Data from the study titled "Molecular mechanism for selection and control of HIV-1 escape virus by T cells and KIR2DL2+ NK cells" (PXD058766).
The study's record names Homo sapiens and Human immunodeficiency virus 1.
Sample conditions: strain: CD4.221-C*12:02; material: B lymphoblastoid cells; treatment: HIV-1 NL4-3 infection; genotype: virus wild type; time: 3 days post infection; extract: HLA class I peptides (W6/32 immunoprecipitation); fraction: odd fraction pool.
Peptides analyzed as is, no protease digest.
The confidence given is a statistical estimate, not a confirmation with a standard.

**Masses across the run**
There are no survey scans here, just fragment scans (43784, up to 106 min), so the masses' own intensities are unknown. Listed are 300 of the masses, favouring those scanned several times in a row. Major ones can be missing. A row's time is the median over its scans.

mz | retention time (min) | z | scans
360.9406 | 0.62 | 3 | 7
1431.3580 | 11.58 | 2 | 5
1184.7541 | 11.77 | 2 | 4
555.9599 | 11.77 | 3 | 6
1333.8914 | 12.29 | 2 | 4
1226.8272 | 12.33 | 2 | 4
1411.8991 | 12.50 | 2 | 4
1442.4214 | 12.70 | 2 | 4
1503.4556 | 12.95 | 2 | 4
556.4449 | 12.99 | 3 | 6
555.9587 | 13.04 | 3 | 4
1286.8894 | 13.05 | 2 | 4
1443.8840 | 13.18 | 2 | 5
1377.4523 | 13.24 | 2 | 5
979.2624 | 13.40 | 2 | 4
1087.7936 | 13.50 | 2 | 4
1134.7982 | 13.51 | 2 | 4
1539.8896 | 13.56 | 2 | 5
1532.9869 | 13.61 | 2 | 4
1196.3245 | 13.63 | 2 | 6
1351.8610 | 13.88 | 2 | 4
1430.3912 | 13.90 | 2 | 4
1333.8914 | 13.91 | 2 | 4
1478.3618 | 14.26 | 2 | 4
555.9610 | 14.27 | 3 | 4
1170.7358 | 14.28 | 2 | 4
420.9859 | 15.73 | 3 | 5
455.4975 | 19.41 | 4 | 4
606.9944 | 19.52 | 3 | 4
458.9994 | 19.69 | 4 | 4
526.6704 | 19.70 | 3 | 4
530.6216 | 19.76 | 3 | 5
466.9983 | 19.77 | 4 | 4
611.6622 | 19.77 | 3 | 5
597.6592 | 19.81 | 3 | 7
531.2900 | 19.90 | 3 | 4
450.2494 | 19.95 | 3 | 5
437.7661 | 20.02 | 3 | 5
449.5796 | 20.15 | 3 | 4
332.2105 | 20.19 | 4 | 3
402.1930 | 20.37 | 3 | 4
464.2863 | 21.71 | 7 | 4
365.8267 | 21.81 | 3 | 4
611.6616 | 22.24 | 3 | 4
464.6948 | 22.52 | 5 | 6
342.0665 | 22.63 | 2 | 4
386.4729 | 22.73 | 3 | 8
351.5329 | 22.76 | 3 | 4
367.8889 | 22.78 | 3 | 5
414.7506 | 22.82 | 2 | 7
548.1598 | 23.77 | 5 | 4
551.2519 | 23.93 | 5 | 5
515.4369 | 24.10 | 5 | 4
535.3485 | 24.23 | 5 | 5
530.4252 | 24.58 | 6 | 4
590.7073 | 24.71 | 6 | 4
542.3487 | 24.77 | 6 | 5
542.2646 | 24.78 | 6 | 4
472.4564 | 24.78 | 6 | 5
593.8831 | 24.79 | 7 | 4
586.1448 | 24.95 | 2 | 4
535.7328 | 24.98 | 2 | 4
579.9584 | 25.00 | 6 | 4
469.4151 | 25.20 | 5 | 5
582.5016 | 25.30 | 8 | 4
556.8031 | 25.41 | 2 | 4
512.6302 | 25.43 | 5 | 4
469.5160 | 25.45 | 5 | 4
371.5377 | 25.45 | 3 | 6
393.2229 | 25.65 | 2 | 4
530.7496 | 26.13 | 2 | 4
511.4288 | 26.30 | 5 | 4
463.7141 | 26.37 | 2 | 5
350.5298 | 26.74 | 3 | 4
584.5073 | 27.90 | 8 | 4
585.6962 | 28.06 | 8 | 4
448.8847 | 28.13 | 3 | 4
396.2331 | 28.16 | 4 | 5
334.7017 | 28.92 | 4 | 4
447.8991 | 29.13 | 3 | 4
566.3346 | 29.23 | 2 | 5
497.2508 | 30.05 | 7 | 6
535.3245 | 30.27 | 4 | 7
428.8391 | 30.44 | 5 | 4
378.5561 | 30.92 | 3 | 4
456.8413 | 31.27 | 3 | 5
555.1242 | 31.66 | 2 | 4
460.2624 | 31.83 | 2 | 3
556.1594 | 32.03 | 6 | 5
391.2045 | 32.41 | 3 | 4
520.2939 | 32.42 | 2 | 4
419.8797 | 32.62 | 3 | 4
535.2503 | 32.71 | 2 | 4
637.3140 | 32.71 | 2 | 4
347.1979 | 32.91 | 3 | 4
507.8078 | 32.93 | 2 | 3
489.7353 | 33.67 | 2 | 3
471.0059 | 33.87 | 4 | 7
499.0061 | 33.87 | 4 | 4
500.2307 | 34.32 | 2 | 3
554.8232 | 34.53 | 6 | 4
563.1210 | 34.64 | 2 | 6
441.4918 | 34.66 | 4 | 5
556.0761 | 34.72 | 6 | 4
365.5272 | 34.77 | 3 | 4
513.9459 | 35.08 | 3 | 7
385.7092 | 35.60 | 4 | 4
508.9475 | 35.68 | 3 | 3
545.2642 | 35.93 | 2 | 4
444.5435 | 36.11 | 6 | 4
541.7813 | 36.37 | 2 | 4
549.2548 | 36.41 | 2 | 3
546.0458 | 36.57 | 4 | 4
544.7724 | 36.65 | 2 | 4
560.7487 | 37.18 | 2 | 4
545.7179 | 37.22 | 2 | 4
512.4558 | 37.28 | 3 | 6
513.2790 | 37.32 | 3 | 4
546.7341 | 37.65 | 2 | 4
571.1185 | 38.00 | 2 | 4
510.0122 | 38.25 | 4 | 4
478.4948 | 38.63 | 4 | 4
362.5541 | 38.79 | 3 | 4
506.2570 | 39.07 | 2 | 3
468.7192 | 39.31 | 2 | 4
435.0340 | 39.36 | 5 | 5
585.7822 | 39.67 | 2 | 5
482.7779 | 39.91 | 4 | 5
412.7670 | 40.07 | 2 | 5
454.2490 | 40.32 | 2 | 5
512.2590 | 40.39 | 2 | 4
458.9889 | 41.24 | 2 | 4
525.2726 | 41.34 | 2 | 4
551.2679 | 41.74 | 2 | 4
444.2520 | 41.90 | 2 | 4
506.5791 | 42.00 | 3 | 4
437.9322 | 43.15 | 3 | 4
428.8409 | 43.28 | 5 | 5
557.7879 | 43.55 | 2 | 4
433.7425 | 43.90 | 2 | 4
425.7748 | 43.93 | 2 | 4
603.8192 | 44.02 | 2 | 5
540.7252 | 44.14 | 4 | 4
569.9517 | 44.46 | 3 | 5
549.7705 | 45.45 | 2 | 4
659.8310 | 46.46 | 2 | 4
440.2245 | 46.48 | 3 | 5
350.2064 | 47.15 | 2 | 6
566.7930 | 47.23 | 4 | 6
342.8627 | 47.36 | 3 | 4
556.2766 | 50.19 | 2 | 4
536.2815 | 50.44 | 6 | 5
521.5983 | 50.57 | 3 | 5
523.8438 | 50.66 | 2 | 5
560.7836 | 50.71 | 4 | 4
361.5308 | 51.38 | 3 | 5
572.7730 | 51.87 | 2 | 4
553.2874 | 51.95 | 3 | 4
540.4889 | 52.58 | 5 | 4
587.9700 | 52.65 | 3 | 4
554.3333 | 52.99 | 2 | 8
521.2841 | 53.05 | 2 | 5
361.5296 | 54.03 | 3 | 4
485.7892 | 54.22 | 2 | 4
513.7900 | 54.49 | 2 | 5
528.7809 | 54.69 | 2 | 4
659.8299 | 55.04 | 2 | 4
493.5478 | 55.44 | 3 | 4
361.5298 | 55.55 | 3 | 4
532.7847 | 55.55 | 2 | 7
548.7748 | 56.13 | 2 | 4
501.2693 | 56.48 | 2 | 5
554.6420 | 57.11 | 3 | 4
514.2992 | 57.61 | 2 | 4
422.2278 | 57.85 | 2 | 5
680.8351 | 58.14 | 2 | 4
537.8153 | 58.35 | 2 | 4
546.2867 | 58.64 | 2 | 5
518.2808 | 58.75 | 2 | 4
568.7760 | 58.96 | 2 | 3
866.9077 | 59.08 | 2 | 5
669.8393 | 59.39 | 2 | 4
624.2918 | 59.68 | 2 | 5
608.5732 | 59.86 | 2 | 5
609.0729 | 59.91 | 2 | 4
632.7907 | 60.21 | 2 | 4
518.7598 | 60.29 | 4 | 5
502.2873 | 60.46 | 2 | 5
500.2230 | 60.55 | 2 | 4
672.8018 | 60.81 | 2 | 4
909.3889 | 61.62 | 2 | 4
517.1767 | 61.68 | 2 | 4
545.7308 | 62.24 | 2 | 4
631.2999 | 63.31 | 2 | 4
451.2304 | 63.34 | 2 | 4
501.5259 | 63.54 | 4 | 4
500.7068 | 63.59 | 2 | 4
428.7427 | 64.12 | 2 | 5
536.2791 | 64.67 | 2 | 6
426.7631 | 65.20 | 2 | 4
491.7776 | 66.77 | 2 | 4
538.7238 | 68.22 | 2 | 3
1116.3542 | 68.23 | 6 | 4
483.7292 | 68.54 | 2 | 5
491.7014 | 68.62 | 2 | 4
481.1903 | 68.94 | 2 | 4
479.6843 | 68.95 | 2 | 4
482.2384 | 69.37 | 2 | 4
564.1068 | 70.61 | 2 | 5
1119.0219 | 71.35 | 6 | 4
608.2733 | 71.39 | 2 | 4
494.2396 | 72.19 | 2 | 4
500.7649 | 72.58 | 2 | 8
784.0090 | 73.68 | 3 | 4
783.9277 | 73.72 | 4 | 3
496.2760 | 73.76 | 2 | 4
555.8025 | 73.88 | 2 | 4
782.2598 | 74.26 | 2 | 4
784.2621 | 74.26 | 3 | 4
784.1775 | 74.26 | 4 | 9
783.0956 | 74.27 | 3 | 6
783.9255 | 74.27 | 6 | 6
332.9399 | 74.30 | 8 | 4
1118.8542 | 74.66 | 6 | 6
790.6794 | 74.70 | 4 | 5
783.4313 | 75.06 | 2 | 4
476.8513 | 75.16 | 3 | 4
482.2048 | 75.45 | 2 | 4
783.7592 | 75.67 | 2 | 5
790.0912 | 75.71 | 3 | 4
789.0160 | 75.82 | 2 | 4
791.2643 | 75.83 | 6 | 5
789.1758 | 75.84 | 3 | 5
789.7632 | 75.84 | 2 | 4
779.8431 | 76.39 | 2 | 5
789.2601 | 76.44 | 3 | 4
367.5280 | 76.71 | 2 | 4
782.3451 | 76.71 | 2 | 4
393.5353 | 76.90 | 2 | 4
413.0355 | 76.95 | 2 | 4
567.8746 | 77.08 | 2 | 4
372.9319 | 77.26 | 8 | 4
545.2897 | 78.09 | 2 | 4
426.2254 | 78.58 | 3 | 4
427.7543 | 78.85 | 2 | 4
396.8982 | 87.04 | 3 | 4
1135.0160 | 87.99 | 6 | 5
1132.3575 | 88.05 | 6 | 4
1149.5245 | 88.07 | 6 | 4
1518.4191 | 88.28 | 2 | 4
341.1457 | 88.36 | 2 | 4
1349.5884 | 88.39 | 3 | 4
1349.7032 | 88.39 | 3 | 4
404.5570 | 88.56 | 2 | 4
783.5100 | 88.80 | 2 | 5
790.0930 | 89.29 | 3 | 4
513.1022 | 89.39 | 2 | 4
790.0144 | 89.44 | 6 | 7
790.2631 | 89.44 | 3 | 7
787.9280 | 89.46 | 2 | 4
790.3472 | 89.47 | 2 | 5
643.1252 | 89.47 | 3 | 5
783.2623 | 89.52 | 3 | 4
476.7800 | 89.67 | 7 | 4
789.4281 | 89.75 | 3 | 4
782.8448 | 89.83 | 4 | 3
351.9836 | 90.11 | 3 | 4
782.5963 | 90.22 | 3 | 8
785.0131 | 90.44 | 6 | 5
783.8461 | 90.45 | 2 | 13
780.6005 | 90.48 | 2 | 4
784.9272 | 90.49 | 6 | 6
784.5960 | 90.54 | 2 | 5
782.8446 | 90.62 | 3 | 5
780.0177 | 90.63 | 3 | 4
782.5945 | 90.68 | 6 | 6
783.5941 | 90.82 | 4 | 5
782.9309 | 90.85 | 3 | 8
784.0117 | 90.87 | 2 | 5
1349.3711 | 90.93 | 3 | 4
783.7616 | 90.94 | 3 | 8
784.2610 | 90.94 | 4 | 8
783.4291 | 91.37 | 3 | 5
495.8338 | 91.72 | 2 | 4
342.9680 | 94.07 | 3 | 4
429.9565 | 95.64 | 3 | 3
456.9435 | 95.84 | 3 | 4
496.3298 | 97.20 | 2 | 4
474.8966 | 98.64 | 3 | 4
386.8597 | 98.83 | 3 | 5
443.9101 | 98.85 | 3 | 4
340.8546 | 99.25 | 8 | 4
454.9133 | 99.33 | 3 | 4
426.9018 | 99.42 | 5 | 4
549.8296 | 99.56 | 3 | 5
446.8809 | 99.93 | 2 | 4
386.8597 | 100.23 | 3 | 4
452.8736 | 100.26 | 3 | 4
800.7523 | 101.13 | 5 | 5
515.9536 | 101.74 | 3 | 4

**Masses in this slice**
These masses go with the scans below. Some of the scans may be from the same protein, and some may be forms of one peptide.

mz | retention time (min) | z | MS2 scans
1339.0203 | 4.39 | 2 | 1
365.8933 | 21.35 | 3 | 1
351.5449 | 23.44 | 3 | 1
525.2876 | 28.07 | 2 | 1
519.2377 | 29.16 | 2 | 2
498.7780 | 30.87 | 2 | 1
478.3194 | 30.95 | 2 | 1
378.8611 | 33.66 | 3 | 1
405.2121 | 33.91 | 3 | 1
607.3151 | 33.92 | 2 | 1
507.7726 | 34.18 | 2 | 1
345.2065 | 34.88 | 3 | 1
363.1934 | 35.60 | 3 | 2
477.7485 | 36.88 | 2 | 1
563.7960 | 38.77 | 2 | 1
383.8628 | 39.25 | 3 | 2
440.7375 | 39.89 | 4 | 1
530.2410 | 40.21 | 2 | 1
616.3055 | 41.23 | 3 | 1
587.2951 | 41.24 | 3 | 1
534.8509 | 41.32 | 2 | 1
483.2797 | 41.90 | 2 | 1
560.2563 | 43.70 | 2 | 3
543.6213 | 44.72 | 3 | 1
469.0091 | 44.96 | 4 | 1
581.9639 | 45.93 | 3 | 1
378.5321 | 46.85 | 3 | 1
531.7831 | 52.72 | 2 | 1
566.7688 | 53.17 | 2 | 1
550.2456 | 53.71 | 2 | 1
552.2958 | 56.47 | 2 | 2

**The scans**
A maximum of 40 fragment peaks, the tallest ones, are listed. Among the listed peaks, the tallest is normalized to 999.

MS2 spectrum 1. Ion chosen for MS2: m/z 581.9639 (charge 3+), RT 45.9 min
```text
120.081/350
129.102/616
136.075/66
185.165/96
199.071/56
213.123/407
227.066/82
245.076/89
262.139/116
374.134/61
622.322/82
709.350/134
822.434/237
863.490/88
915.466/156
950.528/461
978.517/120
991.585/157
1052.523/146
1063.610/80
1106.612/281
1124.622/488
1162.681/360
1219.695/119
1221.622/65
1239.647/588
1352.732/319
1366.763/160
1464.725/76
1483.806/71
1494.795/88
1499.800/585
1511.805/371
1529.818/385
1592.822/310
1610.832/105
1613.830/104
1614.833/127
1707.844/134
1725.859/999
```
Match: EDFLDARFKTMKKD, 99%
From: Leucyl-cystinyl aminopeptidase (LNPEP, Q9UIQ6)
Peak identities:
| m/z | ion |
|---|---|
| 120.081 | immonium F |
| 227.066 | b2-H2O |
| 245.076 | b2 |
| 262.139 | y2 |
| 374.134 | b3-H2O |
| 622.322 | y5 |
| 1106.612 | y9-H2O |
| 1124.622 | y9 |
| 1239.647 | y10 |
| 1352.732 | y11 |
| 1464.725 | b12-H2O |
| 1499.800 | y12 |
| 1592.822 | b13-H2O |
| 1610.832 | b13 |
| 1614.833 | y13 |

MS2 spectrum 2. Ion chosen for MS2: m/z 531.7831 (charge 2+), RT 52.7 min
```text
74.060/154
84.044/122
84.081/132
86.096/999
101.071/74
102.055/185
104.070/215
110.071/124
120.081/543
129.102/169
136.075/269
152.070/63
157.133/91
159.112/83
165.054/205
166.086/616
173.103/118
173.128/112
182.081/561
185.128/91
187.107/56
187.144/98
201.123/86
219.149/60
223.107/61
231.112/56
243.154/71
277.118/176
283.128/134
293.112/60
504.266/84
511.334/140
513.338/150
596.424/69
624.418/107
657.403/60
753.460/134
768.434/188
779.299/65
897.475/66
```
Match: LAARADGLEF, 35% or IAARDLQEF, 25% or other, 40%
The evidence is split between these peptides.
Peak identities, taking the likeliest candidate:
| m/z | ion |
|---|---|
| 84.044 | immonium E-H2O |
| 86.096 | immonium L/I |
| 102.055 | immonium E |
| 120.081 | immonium F |
| 157.133 | a2 |
| 166.086 | y1 |
| 185.128 | b2 |
| 277.118 | y2-H2O |
| 768.434 | b8 |
| 897.475 | b9 |

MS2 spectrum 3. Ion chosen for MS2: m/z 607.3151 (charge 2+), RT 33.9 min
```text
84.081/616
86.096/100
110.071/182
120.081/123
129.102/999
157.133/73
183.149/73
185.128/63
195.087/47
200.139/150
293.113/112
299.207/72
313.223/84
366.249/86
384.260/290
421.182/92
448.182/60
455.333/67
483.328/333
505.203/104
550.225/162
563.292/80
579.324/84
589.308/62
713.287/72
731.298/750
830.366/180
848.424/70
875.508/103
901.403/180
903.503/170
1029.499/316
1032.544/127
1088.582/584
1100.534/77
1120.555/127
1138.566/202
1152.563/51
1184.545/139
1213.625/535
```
Match: LAKAVPEGHEY, 99%
From: Non-receptor tyrosine-protein kinase TYK2 (TYK2, P29597)
Peak identities:
| m/z | ion |
|---|---|
| 84.081 | immonium K-NH3 |
| 86.096 | immonium L/I |
| 110.071 | immonium H |
| 157.133 | a2 |
| 185.128 | b2 |
| 195.087 | GH internal |
| 200.139 | AK internal |
| 293.113 | y2-H2O |
| 299.207 | KAV internal |
| 313.223 | b3 |
| 366.249 | b4-H2O |
| 384.260 | b4 |
| 421.182 | PEGH internal |
| 448.182 | y3 |
| 455.333 | a5 |
| 483.328 | b5 |
| 505.203 | y4 |
| 550.225 | PEGHE internal |
| 713.287 | y6-H2O |
| 731.298 | y6 |
| 830.366 | y7 |
| 875.508 | a9 |
| 901.403 | y8 |
| 903.503 | b9 |
| 1029.499 | y9 |
| 1032.544 | b10 |
| 1100.534 | y10 |
| 1213.625 | precursor |

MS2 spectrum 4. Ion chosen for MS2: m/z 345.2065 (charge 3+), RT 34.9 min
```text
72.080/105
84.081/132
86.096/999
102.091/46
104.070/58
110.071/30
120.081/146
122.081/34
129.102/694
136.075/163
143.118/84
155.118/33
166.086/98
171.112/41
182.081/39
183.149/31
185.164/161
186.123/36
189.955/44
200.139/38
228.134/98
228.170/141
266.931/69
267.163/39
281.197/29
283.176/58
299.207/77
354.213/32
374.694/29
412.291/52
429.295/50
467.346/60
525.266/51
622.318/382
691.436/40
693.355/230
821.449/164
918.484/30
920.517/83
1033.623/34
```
Match: LVKAPGKSSF, 99%
From: Misshapen-like kinase 1 (MINK1, Q8N4C8)
Peak identities:
| m/z | ion |
|---|---|
| 72.080 | immonium V |
| 84.081 | immonium K-NH3 |
| 86.096 | immonium L/I |
| 120.081 | immonium F |
| 166.086 | y1 |
| 185.164 | a2 |
| 186.123 | GK internal |
| 200.139 | KA internal |
| 228.170 | VK internal |
| 283.176 | PGK internal |
| 299.207 | VKA internal |
| 354.213 | KAPG internal |
| 412.291 | b4 |
| 525.266 | y5 |
| 622.318 | y6 |
| 693.355 | y7 |
| 821.449 | y8 |
| 920.517 | y9 |

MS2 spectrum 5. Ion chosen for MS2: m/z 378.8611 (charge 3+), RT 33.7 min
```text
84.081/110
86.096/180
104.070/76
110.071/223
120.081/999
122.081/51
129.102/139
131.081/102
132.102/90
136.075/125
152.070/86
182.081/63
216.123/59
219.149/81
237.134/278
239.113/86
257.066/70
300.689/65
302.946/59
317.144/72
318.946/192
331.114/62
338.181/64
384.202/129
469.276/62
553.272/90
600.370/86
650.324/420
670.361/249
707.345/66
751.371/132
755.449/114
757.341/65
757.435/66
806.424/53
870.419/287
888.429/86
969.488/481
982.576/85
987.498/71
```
Match: FVHTPNRTY, 99%
From: 3-phosphoinositide-dependent protein kinase 1 (PDPK1, O15530)
Peak identities:
| m/z | ion |
|---|---|
| 110.071 | immonium H |
| 120.081 | immonium F |
| 136.075 | immonium Y |
| 182.081 | y1 |
| 219.149 | a2 |
| 237.134 | VH internal |
| 239.113 | HT internal |
| 338.181 | VHT internal |
| 384.202 | b3 |
| 553.272 | y4 |
| 650.324 | y5 |
| 751.371 | y6 |
| 870.419 | y7-H2O |
| 888.429 | y7 |
| 969.488 | y8-H2O |
| 987.498 | y8 |

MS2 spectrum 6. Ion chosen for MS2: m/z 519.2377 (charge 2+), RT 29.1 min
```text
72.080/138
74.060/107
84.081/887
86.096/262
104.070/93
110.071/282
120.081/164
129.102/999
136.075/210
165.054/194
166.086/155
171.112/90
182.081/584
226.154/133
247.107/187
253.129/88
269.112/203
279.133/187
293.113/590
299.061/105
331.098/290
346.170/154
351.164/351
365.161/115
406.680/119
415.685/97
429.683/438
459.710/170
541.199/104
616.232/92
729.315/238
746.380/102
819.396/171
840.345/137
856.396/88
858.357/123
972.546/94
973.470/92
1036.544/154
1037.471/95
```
Match: M[+15.9949]AHGDLKSY, 40% or KFFSQMSY, 5% or other, 55%
The evidence is split between these peptides.
From: Insulin receptor (INSR, P06213), if the peptide is right
Peak identities, taking the likeliest candidate:
| m/z | ion |
|---|---|
| 84.081 | immonium K-NH3 |
| 86.096 | immonium L/I |
| 110.071 | immonium H |
| 136.075 | immonium Y |
| 182.081 | y1 |
| 269.112 | y2 |
| 819.396 | y7 |
| 856.396 | b8 |
| 1037.471 | precursor |

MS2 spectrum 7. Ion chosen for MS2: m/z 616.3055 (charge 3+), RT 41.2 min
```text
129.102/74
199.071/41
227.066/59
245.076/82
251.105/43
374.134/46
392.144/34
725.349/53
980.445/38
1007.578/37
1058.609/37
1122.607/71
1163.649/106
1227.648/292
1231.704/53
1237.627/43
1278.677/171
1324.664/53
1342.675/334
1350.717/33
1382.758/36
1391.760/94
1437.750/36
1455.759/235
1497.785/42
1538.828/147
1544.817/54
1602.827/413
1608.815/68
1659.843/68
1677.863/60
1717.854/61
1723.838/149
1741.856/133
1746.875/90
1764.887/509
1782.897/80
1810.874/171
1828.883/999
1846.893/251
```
Compared with scan 1, the neutral mass is about 103.02 Da heavier. Recurring here: scan 1's b2. Moved by the same mass: scan 1's y5 to 725.349 (y6 here), y9 to 1227.648 (y10 here), y10 to 1342.675 (y11 here), y11 to 1455.759 (y12 here), y12 to 1602.827 (y13 here).
Match: EDFLDARFKTM[+15.9949]KKDS, 99%
From: Leucyl-cystinyl aminopeptidase (LNPEP, Q9UIQ6)
Peak identities:
| m/z | ion |
|---|---|
| 227.066 | b2-H2O |
| 245.076 | b2 |
| 374.134 | b3-H2O |
| 392.144 | b3 |
| 725.349 | y6 |
| 1163.649 | y10-CH4SO |
| 1227.648 | y10 |
| 1278.677 | y11-CH4SO |
| 1324.664 | y11-H2O |
| 1342.675 | y11 |
| 1391.760 | y12-CH4SO |
| 1437.750 | y12-H2O |
| 1455.759 | y12 |
| 1538.828 | y13-CH4SO |
| 1602.827 | y13 |
| 1608.815 | b13-H2O |
| 1677.863 | b14-CH4SO |
| 1717.854 | y14 |
| 1723.838 | b14-H2O |
| 1741.856 | b14 |
| 1846.893 | precursor |

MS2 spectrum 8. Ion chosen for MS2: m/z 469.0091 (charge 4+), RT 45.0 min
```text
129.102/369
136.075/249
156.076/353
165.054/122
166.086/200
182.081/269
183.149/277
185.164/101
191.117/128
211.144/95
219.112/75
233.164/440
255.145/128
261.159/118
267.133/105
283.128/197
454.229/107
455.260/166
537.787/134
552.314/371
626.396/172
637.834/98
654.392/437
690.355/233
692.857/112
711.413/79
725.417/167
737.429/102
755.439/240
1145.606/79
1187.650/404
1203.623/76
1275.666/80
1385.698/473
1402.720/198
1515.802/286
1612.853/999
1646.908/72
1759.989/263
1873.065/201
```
Match: LFPIQAKTFHHVYSGK, 90%
From: Nucleolar RNA helicase 2 (DDX21, Q9NR30)
Peak identities:
| m/z | ion |
|---|---|
| 129.102 | y1-H2O |
| 136.075 | immonium Y |
| 233.164 | a2 |
| 261.159 | b2 |
| 454.229 | y4 |
| 637.834 | y11^2 |
| 690.355 | y6 |
| 692.857 | y12-H2O^2 |
| 1203.623 | y10 |
| 1385.698 | y12-NH3 |
| 1402.720 | y12 |
| 1515.802 | y13 |
| 1612.853 | y14 |

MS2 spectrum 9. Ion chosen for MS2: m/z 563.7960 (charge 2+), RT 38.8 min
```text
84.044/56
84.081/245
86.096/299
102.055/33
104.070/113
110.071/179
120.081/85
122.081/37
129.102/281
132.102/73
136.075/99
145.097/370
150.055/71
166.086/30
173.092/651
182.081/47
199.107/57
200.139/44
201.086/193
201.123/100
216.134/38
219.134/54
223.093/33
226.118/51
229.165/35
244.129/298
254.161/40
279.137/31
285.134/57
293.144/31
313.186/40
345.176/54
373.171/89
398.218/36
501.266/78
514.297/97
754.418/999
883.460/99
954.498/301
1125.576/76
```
Match: TAAEPRPGAGSL, 99%
From: 3-phosphoinositide-dependent protein kinase 1 (PDPK1, O15530) (or a close relative)
Peak identities:
| m/z | ion |
|---|---|
| 84.044 | immonium E-H2O |
| 86.096 | immonium L/I |
| 102.055 | immonium E |
| 132.102 | y1 |
| 145.097 | a2 |
| 173.092 | b2 |
| 201.086 | AE internal |
| 201.123 | y2-H2O |
| 216.134 | a3 |
| 219.134 | y2 |
| 226.118 | b3-H2O |
| 244.129 | b3 |
| 254.161 | PR internal |
| 345.176 | a4 |
| 373.171 | b4 |
| 501.266 | y6 |
| 754.418 | y8 |
| 883.460 | y9 |
| 954.498 | y10 |

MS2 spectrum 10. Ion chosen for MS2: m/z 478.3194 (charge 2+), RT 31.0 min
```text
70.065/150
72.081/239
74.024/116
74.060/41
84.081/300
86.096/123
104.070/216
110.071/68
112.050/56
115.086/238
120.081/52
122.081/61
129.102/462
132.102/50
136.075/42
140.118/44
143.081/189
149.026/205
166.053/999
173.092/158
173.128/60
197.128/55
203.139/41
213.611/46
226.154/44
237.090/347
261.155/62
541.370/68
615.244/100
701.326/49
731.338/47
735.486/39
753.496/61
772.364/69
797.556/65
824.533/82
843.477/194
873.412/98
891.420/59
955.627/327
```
Match: SAKKPKLAL, 90%
From: UPF0489 protein C5orf22 (C5orf22, Q49AR2)
Peak identities:
| m/z | ion |
|---|---|
| 70.065 | immonium P |
| 84.081 | immonium K-NH3 |
| 86.096 | immonium L/I |
| 132.102 | y1 |
| 203.139 | y2 |
| 541.370 | y5 |
| 735.486 | b7-H2O |
| 753.496 | b7 |
| 797.556 | y7 |
| 824.533 | b8 |
| 955.627 | precursor |

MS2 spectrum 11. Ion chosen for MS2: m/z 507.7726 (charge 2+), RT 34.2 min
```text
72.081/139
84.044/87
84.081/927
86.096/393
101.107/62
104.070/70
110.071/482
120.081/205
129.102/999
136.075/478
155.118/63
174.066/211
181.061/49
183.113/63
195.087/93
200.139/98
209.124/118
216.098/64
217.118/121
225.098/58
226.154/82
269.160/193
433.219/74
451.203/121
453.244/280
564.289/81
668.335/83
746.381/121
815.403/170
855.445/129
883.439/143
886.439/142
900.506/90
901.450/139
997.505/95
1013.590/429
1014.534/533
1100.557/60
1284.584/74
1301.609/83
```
Match: KAFSQPSHL, 99%
From: Zinc finger protein 91 (ZNF91, Q05481)
Peak identities:
| m/z | ion |
|---|---|
| 84.044 | immonium Q-NH3 |
| 84.081 | immonium K-NH3 |
| 86.096 | immonium L/I |
| 101.107 | a1 |
| 110.071 | immonium H |
| 120.081 | immonium F |
| 183.113 | b2-NH3 |
| 200.139 | b2 |
| 269.160 | y2 |
| 433.219 | b8-H2O^2 |
| 453.244 | y4 |
| 668.335 | y6 |
| 746.381 | b7 |
| 815.403 | y7 |
| 855.445 | a8 |
| 883.439 | b8 |
| 886.439 | y8 |
| 1014.534 | precursor |

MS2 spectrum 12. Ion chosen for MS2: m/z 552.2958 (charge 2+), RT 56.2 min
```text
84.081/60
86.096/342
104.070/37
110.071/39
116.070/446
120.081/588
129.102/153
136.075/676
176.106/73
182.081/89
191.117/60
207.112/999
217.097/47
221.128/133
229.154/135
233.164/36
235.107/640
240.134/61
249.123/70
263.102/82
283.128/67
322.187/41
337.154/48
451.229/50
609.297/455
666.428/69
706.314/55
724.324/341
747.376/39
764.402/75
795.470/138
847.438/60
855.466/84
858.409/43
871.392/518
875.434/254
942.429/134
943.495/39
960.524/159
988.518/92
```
Match: FTNDRLQLP, 98%
From: Leucyl-cystinyl aminopeptidase (LNPEP, Q9UIQ6)
Peak identities:
| m/z | ion |
|---|---|
| 86.096 | immonium L/I |
| 116.070 | y1 |
| 120.081 | immonium F |
| 221.128 | a2 |
| 229.154 | y2 |
| 249.123 | b2 |
| 747.376 | b6 |
| 847.438 | a7 |
| 855.466 | y7 |
| 858.409 | b7-NH3 |
| 875.434 | b7 |
| 960.524 | a8 |
| 988.518 | b8 |

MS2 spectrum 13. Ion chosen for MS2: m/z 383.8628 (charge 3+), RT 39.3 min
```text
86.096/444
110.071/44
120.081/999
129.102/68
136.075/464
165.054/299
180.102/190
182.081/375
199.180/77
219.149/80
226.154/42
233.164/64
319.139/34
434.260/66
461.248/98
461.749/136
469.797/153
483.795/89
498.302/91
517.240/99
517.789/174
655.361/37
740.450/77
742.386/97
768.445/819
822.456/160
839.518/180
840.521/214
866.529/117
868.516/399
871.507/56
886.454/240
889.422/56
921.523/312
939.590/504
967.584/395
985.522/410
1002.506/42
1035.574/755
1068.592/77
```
Match: FLM[+15.9949]PKPTHY, 99%
From: Transformation/transcription domain-associated protein (TRRAP, Q9Y4A5)
Peak identities:
| m/z | ion |
|---|---|
| 86.096 | immonium L/I |
| 110.071 | immonium H |
| 120.081 | immonium F |
| 136.075 | immonium Y |
| 182.081 | y1 |
| 233.164 | a2 |
| 319.139 | y2 |
| 517.240 | y4 |
| 742.386 | y6 |
| 889.422 | y7 |
| 1002.506 | y8 |

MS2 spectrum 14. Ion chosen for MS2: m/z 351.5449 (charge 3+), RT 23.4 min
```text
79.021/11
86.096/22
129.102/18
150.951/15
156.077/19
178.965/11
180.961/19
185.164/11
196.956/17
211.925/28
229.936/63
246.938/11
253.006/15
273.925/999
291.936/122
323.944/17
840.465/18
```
Match: VIKNKNISH, 65% or other, 35%
From: U3 small nucleolar RNA-associated protein 18 homolog (UTP18, Q9Y5J1), if the peptide is right
Peak identities:
| m/z | ion |
|---|---|
| 86.096 | immonium L/I |
| 156.077 | y1 |
| 185.164 | a2 |
| 840.465 | y7 |

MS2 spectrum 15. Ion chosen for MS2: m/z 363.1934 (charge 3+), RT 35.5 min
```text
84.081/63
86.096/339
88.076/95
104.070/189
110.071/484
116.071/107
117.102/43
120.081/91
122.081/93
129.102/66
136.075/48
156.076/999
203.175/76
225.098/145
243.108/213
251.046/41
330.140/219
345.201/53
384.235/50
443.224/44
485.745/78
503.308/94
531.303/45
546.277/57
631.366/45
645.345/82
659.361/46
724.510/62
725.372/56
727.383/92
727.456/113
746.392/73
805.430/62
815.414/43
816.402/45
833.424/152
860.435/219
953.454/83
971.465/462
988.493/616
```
Match: VQRFNISSH, 99%
From: Anaphase-promoting complex subunit 1 (ANAPC1, Q9H1A4)
Peak identities:
| m/z | ion |
|---|---|
| 86.096 | immonium L/I |
| 110.071 | immonium H |
| 120.081 | immonium F |
| 156.076 | y1 |
| 225.098 | y2-H2O |
| 243.108 | y2 |
| 330.140 | y3 |
| 384.235 | b3 |
| 443.224 | y4 |
| 485.745 | y8-H2O^2 |
| 503.308 | a4 |
| 531.303 | b4 |
| 546.277 | QRFN internal |
| 645.345 | b5 |
| 860.435 | y7 |
| 971.465 | y8-NH3 |
| 988.493 | y8 |

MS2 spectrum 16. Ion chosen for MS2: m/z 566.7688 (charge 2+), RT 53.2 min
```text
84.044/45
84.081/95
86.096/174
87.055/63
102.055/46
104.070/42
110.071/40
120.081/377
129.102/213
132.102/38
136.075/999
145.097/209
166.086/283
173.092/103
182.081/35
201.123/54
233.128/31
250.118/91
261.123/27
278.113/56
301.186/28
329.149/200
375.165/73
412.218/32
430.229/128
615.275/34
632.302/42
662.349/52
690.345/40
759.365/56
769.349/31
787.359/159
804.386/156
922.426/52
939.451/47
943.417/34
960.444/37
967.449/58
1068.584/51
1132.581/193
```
Match: TAKEPYNYF, 99%
From: Transformation/transcription domain-associated protein (TRRAP, Q9Y4A5)
Peak identities:
| m/z | ion |
|---|---|
| 84.044 | immonium E-H2O |
| 84.081 | immonium K-NH3 |
| 87.055 | immonium N |
| 102.055 | immonium E |
| 120.081 | immonium F |
| 136.075 | immonium Y |
| 145.097 | a2 |
| 166.086 | y1 |
| 173.092 | b2 |
| 233.128 | PY-CO internal |
| 250.118 | YN-CO internal |
| 261.123 | PY internal |
| 278.113 | YN internal |
| 301.186 | b3 |
| 329.149 | y2 |
| 375.165 | PYN internal |
| 412.218 | b4-H2O |
| 430.229 | b4 |
| 662.349 | a6 |
| 690.345 | b6 |
| 787.359 | b7-NH3 |
| 804.386 | b7 |
| 939.451 | a8 |
| 943.417 | y7-NH3 |
| 960.444 | y7 |
| 967.449 | b8 |

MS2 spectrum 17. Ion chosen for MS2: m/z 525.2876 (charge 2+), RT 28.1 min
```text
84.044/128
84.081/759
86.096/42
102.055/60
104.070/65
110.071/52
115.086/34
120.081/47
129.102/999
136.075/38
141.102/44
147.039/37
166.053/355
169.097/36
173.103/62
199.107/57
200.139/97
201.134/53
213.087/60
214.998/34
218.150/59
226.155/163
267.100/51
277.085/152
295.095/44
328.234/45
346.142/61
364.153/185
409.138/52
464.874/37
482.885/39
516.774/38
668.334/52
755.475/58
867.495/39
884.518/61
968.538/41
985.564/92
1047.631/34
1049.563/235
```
Match: KAKLTVNEM[+15.9949], 99%
From: Leucine-rich repeats and immunoglobulin-like domains protein 2 (LRIG2, O94898)
Peak identities:
| m/z | ion |
|---|---|
| 84.044 | immonium E-H2O |
| 84.081 | immonium K-NH3 |
| 86.096 | immonium L/I |
| 102.055 | immonium E |
| 166.053 | y1 |
| 200.139 | b2 |
| 277.085 | y2-H2O |
| 295.095 | y2 |
| 328.234 | b3 |
| 409.138 | y3 |
| 516.774 | precursor-NH3^2 |
| 755.475 | b7 |
| 867.495 | b8-NH3 |
| 884.518 | b8 |
| 1049.563 | precursor |

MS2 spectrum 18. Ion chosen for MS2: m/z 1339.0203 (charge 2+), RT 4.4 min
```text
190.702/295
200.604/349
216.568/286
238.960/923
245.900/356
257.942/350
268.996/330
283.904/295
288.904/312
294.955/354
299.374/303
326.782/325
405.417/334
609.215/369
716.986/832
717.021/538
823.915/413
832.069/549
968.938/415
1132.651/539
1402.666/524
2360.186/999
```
Match: unknown

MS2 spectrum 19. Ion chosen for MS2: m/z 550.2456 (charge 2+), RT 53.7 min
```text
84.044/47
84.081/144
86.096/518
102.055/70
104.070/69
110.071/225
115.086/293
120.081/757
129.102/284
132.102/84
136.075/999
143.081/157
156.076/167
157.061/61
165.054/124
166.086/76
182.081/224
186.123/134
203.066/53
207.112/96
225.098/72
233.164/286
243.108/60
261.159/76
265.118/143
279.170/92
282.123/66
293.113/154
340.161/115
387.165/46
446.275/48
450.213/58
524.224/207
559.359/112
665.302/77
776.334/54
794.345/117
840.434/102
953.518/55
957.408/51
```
Match: AAYEQSHFF, 99%
From: Ligand-dependent nuclear receptor-interacting factor 1 (LRIF1, Q5T3J3)
Peak identities:
| m/z | ion |
|---|---|
| 84.044 | immonium E-H2O |
| 102.055 | immonium E |
| 110.071 | immonium H |
| 115.086 | a2 |
| 120.081 | immonium F |
| 136.075 | immonium Y |
| 143.081 | b2 |
| 166.086 | y1 |
| 225.098 | SH internal |
| 265.118 | YE-CO internal |
| 293.113 | YE internal |
| 450.213 | y3 |
| 665.302 | y5 |
| 776.334 | y6-H2O |
| 794.345 | y6 |
| 957.408 | y7 |

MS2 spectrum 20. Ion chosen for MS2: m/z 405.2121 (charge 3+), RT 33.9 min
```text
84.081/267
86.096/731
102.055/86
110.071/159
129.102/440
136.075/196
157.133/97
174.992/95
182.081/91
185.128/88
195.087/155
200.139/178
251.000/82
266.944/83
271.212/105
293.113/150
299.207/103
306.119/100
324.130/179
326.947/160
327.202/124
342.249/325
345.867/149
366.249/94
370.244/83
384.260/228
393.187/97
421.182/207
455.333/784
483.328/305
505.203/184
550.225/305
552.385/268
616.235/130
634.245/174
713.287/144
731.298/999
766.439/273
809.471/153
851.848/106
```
Same neutral mass as scan 3, in a different charge state and at about the same time. The peaks in common include that scan's b2, b4, b5, y4 and y6.
Match: LAKAVPEGHEY, 99%
From: Non-receptor tyrosine-protein kinase TYK2 (TYK2, P29597)
Peak identities:
| m/z | ion |
|---|---|
| 84.081 | immonium K-NH3 |
| 86.096 | immonium L/I |
| 102.055 | immonium E |
| 110.071 | immonium H |
| 136.075 | immonium Y |
| 157.133 | a2 |
| 182.081 | y1 |
| 185.128 | b2 |
| 195.087 | GH internal |
| 200.139 | AK internal |
| 293.113 | y2-H2O |
| 299.207 | KAV internal |
| 306.119 | EGH-H2O internal |
| 324.130 | EGH internal |
| 366.249 | b4-H2O |
| 370.244 | AKAV internal |
| 384.260 | b4 |
| 421.182 | PEGH internal |
| 455.333 | a5 |
| 483.328 | b5 |
| 505.203 | y4 |
| 550.225 | PEGHE internal |
| 616.235 | y5-H2O |
| 634.245 | y5 |
| 713.287 | y6-H2O |
| 731.298 | y6 |
| 766.439 | b8 |

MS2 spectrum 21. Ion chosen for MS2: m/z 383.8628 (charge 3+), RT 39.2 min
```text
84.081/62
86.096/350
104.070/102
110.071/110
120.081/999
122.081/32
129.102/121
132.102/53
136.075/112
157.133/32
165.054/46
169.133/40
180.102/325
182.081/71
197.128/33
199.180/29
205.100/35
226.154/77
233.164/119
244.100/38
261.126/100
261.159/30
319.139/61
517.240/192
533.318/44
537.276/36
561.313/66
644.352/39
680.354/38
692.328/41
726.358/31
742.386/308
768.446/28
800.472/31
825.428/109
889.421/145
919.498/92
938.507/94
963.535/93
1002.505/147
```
Same precursor as scan 13 and at about the same time. Shared peaks include scan 13's y1, y2, y4, y6, y7 and y8.
Match: FLM[+15.9949]PKPTHY, 99%
From: Transformation/transcription domain-associated protein (TRRAP, Q9Y4A5)
Peak identities:
| m/z | ion |
|---|---|
| 84.081 | immonium K-NH3 |
| 86.096 | immonium L/I |
| 110.071 | immonium H |
| 120.081 | immonium F |
| 136.075 | immonium Y |
| 182.081 | y1 |
| 226.154 | PK internal |
| 233.164 | a2 |
| 261.126 | LM[+15.9949] internal |
| 261.159 | b2 |
| 319.139 | y2 |
| 517.240 | y4 |
| 561.313 | PKPTH internal |
| 742.386 | y6 |
| 825.428 | y7-CH4SO |
| 889.421 | y7 |
| 938.507 | y8-CH4SO |
| 1002.505 | y8 |

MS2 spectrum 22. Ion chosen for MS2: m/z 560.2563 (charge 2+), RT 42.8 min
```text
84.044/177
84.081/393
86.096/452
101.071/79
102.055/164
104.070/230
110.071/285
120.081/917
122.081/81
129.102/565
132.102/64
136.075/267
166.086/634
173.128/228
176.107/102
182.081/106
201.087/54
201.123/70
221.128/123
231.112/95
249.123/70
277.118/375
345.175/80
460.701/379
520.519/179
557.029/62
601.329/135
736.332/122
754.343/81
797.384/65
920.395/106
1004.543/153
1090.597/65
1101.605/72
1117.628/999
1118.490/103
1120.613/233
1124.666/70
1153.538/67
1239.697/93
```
Match: FTKEM[+15.9949]TAEF, 90%
From: Transformation/transcription domain-associated protein (TRRAP, Q9Y4A5)
Peak identities:
| m/z | ion |
|---|---|
| 84.044 | immonium E-H2O |
| 84.081 | immonium K-NH3 |
| 102.055 | immonium E |
| 120.081 | immonium F |
| 166.086 | y1 |
| 221.128 | a2 |
| 231.112 | b2-H2O |
| 249.123 | b2 |
| 277.118 | y2-H2O |
| 736.332 | b6-H2O |
| 754.343 | b6 |

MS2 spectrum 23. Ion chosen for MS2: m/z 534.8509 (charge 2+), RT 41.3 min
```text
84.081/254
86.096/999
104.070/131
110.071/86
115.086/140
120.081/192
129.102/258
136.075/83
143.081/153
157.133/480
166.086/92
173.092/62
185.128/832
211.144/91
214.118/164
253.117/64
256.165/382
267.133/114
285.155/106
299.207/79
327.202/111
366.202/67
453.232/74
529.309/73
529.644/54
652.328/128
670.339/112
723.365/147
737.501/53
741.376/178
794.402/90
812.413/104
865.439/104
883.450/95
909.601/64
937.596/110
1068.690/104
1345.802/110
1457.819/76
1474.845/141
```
Match: FAIHKKIVL, 90%
From: Transformation/transcription domain-associated protein (TRRAP, Q9Y4A5)
Peak identities:
| m/z | ion |
|---|---|
| 84.081 | immonium K-NH3 |
| 86.096 | immonium L/I |
| 110.071 | immonium H |
| 120.081 | immonium F |
| 737.501 | y6 |
| 909.601 | a8 |
| 937.596 | b8 |
| 1068.690 | precursor |

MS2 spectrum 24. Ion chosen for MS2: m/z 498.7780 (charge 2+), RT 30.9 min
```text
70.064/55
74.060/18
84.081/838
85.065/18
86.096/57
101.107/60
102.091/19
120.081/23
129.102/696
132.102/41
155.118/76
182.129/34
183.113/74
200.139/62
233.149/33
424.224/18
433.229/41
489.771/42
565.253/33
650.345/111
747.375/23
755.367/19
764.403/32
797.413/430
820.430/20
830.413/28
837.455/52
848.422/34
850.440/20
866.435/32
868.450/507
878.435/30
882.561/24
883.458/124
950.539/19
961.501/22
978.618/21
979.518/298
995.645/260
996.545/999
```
Match: KAFSRSSTL, 99%
From: Zinc finger protein 91 (ZNF91, Q05481) (or a close relative)
Peak identities:
| m/z | ion |
|---|---|
| 74.060 | immonium T |
| 84.081 | immonium K-NH3 |
| 86.096 | immonium L/I |
| 101.107 | a1 |
| 120.081 | immonium F |
| 132.102 | y1 |
| 182.129 | b2-H2O |
| 183.113 | b2-NH3 |
| 200.139 | b2 |
| 233.149 | y2 |
| 424.224 | b8-H2O^2 |
| 433.229 | b8^2 |
| 489.771 | precursor-H2O^2 |
| 650.345 | y6 |
| 747.375 | b7-NH3 |
| 764.403 | b7 |
| 797.413 | y7 |
| 848.422 | b8-NH3 |
| 850.440 | y8-H2O |
| 868.450 | y8 |
| 996.545 | precursor |

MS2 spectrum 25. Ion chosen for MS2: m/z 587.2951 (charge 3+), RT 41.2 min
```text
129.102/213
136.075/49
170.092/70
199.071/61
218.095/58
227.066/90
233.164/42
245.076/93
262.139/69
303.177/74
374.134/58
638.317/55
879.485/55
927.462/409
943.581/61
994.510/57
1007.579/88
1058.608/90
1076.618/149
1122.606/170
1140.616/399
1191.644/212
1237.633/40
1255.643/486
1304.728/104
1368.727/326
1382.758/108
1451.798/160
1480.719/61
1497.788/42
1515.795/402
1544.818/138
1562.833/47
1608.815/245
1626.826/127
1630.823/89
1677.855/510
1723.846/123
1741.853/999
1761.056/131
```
Compared with scan 1, this peptide measures about 15.99 Da heavier. The peaks in common include that scan's b2 and y2. Shifted by that mass: that scan's b13 to 1626.826, y5 to 638.317, y9 to 1140.616, y10 to 1255.643, y11 to 1368.727.
Match: EDFLDARFKTM[+15.9949]KKD, 99%
From: Leucyl-cystinyl aminopeptidase (LNPEP, Q9UIQ6)
Peak identities:
| m/z | ion |
|---|---|
| 227.066 | b2-H2O |
| 245.076 | b2 |
| 262.139 | y2 |
| 374.134 | b3-H2O |
| 638.317 | y5 |
| 1076.618 | y9-CH4SO |
| 1122.606 | y9-H2O |
| 1140.616 | y9 |
| 1191.644 | y10-CH4SO |
| 1237.633 | y10-H2O |
| 1255.643 | y10 |
| 1304.728 | y11-CH4SO |
| 1368.727 | y11 |
| 1451.798 | y12-CH4SO |
| 1480.719 | b12-H2O |
| 1497.788 | y12-H2O |
| 1515.795 | y12 |
| 1562.833 | b13-CH4SO |
| 1608.815 | b13-H2O |
| 1626.826 | b13 |
| 1630.823 | y13 |

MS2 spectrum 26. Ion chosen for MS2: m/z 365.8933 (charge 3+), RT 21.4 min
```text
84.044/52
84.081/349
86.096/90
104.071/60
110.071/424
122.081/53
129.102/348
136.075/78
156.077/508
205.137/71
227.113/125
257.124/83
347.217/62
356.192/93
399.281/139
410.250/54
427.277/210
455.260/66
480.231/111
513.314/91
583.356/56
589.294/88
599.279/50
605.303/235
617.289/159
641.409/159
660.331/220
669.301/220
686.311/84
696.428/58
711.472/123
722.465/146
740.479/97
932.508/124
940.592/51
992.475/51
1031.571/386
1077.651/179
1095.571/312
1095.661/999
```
Match: RIKDKVVTH, 99%
From: Protein TANC1 (TANC1, Q9C0D5)
Peak identities:
| m/z | ion |
|---|---|
| 84.081 | immonium K-NH3 |
| 86.096 | immonium L/I |
| 110.071 | immonium H |
| 156.077 | y1 |
| 257.124 | y2 |
| 356.192 | y3 |
| 455.260 | y4 |
| 513.314 | b4 |
| 583.356 | y5 |
| 641.409 | b5 |
| 722.465 | b6-H2O |
| 740.479 | b6 |
| 940.592 | b8 |
| 1095.661 | precursor |

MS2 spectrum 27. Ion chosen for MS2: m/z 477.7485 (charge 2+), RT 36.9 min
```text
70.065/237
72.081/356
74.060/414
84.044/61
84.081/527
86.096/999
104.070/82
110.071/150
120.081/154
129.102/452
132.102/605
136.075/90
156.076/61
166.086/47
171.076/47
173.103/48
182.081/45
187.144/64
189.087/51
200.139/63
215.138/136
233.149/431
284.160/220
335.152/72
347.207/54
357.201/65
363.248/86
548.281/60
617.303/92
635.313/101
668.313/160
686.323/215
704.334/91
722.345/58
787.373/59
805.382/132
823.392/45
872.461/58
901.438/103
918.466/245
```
Match: KAFSNSSTL, 75% or KAFNSSSTL, 20%
The evidence is split between these peptides.
From: Zinc finger protein 91 (ZNF91, Q05481) (or a close relative), if the peptide is right
Peak identities, taking the likeliest candidate:
| m/z | ion |
|---|---|
| 74.060 | immonium T |
| 84.081 | immonium K-NH3 |
| 86.096 | immonium L/I |
| 120.081 | immonium F |
| 132.102 | y1 |
| 171.076 | ST-H2O internal |
| 189.087 | ST internal |
| 200.139 | b2 |
| 215.138 | y2-H2O |
| 233.149 | y2 |
| 347.207 | b3 |
| 548.281 | b5 |
| 617.303 | b6-H2O |
| 635.313 | b6 |
| 704.334 | b7-H2O |
| 722.345 | b7 |
| 805.382 | b8-H2O |
| 823.392 | b8 |

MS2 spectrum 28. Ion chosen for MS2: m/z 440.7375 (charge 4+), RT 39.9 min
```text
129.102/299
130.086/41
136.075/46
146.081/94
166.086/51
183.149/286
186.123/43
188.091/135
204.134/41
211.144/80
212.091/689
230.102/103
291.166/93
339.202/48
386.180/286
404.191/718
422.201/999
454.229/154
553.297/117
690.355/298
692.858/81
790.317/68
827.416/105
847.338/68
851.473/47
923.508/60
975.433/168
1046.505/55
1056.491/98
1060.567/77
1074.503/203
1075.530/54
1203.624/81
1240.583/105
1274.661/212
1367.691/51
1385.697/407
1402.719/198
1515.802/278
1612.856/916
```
Compared with scan 8, this peptide measures about 113.09 Da lighter. Shared peaks include scan 8's y4, y6, y10, y12, y13 and y14.
Match: FPIQAKTFHHVYSGK, 99%
From: Nucleolar RNA helicase 2 (DDX21, Q9NR30)
Peak identities:
| m/z | ion |
|---|---|
| 129.102 | y1-H2O |
| 130.086 | y1-NH3 |
| 136.075 | immonium Y |
| 186.123 | y2-H2O |
| 204.134 | y2 |
| 291.166 | y3 |
| 339.202 | PIQ internal |
| 386.180 | TFH internal |
| 454.229 | y4 |
| 553.297 | y5 |
| 690.355 | y6 |
| 692.858 | y12-H2O^2 |
| 827.416 | y7 |
| 1075.530 | y9 |
| 1203.624 | y10 |
| 1274.661 | y11 |
| 1385.697 | y12-NH3 |
| 1402.719 | y12 |
| 1515.802 | y13 |
| 1612.856 | y14 |

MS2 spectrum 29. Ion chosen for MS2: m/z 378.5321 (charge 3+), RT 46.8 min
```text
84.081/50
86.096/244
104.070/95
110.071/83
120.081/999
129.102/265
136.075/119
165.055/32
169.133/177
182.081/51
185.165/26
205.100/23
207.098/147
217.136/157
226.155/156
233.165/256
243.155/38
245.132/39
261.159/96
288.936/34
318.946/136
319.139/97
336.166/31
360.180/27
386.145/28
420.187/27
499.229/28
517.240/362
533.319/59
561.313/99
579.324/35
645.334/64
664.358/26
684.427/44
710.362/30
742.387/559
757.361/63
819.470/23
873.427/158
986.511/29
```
Compared with scan 13, this peptide measures about 15.99 Da lighter. Recurring here: scan 13's y1, y2, y4 and y6. Moved by the same mass: that scan's y7 to 873.427, y8 to 986.511.
Match: FLMPKPTHY, 99%
From: Transformation/transcription domain-associated protein (TRRAP, Q9Y4A5)
Peak identities:
| m/z | ion |
|---|---|
| 84.081 | immonium K-NH3 |
| 86.096 | immonium L/I |
| 110.071 | immonium H |
| 120.081 | immonium F |
| 136.075 | immonium Y |
| 182.081 | y1 |
| 217.136 | LM-CO internal |
| 226.155 | PK internal |
| 233.165 | a2 |
| 245.132 | LM internal |
| 261.159 | b2 |
| 319.139 | y2 |
| 336.166 | PTH internal |
| 420.187 | y3 |
| 499.229 | y4-H2O |
| 517.240 | y4 |
| 561.313 | PKPTH internal |
| 645.334 | y5 |
| 742.387 | y6 |
| 873.427 | y7 |
| 986.511 | y8 |

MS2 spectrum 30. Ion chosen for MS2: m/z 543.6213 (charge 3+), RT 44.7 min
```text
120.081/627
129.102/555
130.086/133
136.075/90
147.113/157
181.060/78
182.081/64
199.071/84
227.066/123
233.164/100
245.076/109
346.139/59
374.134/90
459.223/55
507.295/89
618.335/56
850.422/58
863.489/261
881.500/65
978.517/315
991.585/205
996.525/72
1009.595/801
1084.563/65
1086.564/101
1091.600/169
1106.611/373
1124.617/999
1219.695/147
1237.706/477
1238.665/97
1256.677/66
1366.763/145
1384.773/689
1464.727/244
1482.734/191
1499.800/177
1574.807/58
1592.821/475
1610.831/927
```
Against scan 1, this peptide measures about 115.03 Da lighter. Recurring here: that scan's b2. Moved by the same mass: that scan's y2 to 147.113 (y1 here), y5 to 507.295 (y4 here), y9 to 1009.595 (y8 here), y10 to 1124.617 (y9 here), y11 to 1237.706 (y10 here).
Match: EDFLDARFKTMKK, 99%
From: Leucyl-cystinyl aminopeptidase (LNPEP, Q9UIQ6)
Peak identities:
| m/z | ion |
|---|---|
| 120.081 | immonium F |
| 129.102 | y1-H2O |
| 130.086 | y1-NH3 |
| 147.113 | y1 |
| 227.066 | b2-H2O |
| 245.076 | b2 |
| 374.134 | b3-H2O |
| 507.295 | y4 |
| 991.585 | y8-H2O |
| 1009.595 | y8 |
| 1106.611 | y9-H2O |
| 1124.617 | y9 |
| 1219.695 | y10-H2O |
| 1237.706 | y10 |
| 1366.763 | y11-H2O |
| 1384.773 | y11 |
| 1464.727 | b12-H2O |
| 1482.734 | b12 |
| 1499.800 | y12 |

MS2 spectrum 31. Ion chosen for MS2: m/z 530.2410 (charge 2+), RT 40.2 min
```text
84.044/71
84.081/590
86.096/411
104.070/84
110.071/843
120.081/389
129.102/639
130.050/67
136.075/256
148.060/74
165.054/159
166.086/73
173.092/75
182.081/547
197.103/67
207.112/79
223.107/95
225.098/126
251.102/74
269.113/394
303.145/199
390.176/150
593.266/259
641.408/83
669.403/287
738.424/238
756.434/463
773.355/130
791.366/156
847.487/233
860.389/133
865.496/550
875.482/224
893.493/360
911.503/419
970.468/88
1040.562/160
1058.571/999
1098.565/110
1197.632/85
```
Match: FSRSDPTSY, 90%
From: Sodium/potassium-transporting ATPase subunit beta-3 (ATP1B3, P54709)
Peak identities:
| m/z | ion |
|---|---|
| 120.081 | immonium F |
| 136.075 | immonium Y |
| 182.081 | y1 |
| 207.112 | a2 |
| 251.102 | y2-H2O |
| 269.113 | y2 |
| 593.266 | b5 |
| 773.355 | b7-H2O |
| 791.366 | b7 |
| 860.389 | b8-H2O |
Likely interfering peptide: ATNRIISHF, 2+, precursor 529.79. Ions: y1 166.086, b2 173.092, y2 303.145, y3 390.176, b6 669.403, b7 756.434, b8 893.493

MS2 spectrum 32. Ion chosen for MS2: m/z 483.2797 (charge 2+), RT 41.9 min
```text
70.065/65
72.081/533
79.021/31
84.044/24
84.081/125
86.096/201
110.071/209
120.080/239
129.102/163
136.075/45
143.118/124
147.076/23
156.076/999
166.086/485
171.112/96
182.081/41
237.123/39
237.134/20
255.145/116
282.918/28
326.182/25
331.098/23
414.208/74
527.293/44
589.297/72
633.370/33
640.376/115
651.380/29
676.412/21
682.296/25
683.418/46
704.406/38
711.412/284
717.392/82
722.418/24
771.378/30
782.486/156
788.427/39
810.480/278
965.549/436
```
Match: RAADLLAVH, 99%
From: Biorientation of chromosomes in cell division protein 1-like 1 (BOD1L1, Q8NFC6)
Peak identities:
| m/z | ion |
|---|---|
| 72.081 | immonium V |
| 86.096 | immonium L/I |
| 110.071 | immonium H |
| 143.118 | AV-CO internal |
| 156.076 | y1 |
| 171.112 | AV internal |
| 237.134 | y2-H2O |
| 255.145 | y2 |
| 326.182 | y3 |
| 414.208 | b4 |
| 527.293 | b5 |
| 640.376 | b6 |
| 683.418 | a7 |
| 711.412 | b7 |
| 782.486 | a8 |
| 810.480 | b8 |
| 965.549 | precursor |

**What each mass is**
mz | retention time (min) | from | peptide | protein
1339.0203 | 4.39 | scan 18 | not assigned | -
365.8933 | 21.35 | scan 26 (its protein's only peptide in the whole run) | RIKDKVVTH | TANC1 (rests on one peptide)
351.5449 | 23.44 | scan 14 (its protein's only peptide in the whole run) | VIKNKNISH (uncertain) | UTP18, if the peptide is right (rests on one peptide)
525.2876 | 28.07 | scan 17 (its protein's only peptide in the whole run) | KAKLTVNEM[+15.9949] | LRIG2 (rests on one peptide)
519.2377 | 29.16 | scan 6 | M[+15.9949]AHGDLKSY (only a guess) | INSR, if the peptide is right
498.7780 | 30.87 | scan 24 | KAFSRSSTL | ZNF91 (or a close relative)
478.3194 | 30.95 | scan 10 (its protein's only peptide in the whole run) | SAKKPKLAL | C5orf22 (rests on one peptide)
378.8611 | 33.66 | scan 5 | FVHTPNRTY | PDPK1
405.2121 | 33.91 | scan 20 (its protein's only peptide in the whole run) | LAKAVPEGHEY | TYK2 (rests on one peptide)
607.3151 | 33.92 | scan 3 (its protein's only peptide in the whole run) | LAKAVPEGHEY | TYK2 (rests on one peptide)
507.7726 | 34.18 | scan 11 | KAFSQPSHL | ZNF91
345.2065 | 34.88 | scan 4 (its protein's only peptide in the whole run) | LVKAPGKSSF | MINK1 (rests on one peptide)
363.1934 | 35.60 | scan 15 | VQRFNISSH | ANAPC1
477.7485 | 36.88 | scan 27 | KAFSNSSTL (uncertain) | ZNF91 (or a close relative), if the peptide is right
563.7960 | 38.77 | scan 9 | TAAEPRPGAGSL | PDPK1 (or a close relative)
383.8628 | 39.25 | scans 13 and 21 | FLM[+15.9949]PKPTHY | TRRAP
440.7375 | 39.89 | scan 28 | FPIQAKTFHHVYSGK | DDX21
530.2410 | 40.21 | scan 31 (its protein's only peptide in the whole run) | FSRSDPTSY | ATP1B3 (rests on one peptide)
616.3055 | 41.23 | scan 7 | EDFLDARFKTM[+15.9949]KKDS | LNPEP
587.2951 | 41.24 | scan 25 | EDFLDARFKTM[+15.9949]KKD | LNPEP
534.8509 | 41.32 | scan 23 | FAIHKKIVL | TRRAP
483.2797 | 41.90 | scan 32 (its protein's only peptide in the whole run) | RAADLLAVH | BOD1L1 (rests on one peptide)
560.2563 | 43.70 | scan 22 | FTKEM[+15.9949]TAEF | TRRAP
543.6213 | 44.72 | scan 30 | EDFLDARFKTMKK | LNPEP
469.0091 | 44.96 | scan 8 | LFPIQAKTFHHVYSGK | DDX21
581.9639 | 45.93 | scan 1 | EDFLDARFKTMKKD | LNPEP
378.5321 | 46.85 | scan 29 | FLMPKPTHY | TRRAP
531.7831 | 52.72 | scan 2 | LAARADGLEF (only a guess) | -
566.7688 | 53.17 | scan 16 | TAKEPYNYF | TRRAP
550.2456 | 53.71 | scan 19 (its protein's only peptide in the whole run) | AAYEQSHFF | LRIF1 (rests on one peptide)
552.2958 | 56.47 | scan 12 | FTNDRLQLP | LNPEP

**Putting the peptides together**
- Scans 1, 7, 12, 25 and 30: 4 peptides of Leucyl-cystinyl aminopeptidase (LNPEP, Q9UIQ6). These scans cover residues 4-12 and 509-523 of its 1025 residues.
- Scans 5 and 9: 2 peptides of 3-phosphoinositide-dependent protein kinase 1 (PDPK1, O15530). These scans cover residues 54-65 and 515-523 of its 556 residues. 1 of the peptides could also come from a close relative.
- Scans 8 and 28: 2 peptides of Nucleolar RNA helicase 2 (DDX21, Q9NR30). These scans cover residues 209-224 of its 783 residues.
- Scans 11 and 24: 2 peptides of Zinc finger protein 91 (ZNF91, Q05481). These scans cover residues 329-337 and 917-925 of its 1191 residues. 1 of the peptides could also come from a close relative. Scan 27 may belong here too.
- Scans 13, 16, 21, 22, 23 and 29: 4 peptides of Transformation/transcription domain-associated protein (TRRAP, Q9Y4A5). These scans cover residues 749-757, 1894-1902, 3113-3121 and 3484-3492 of its 3859 residues.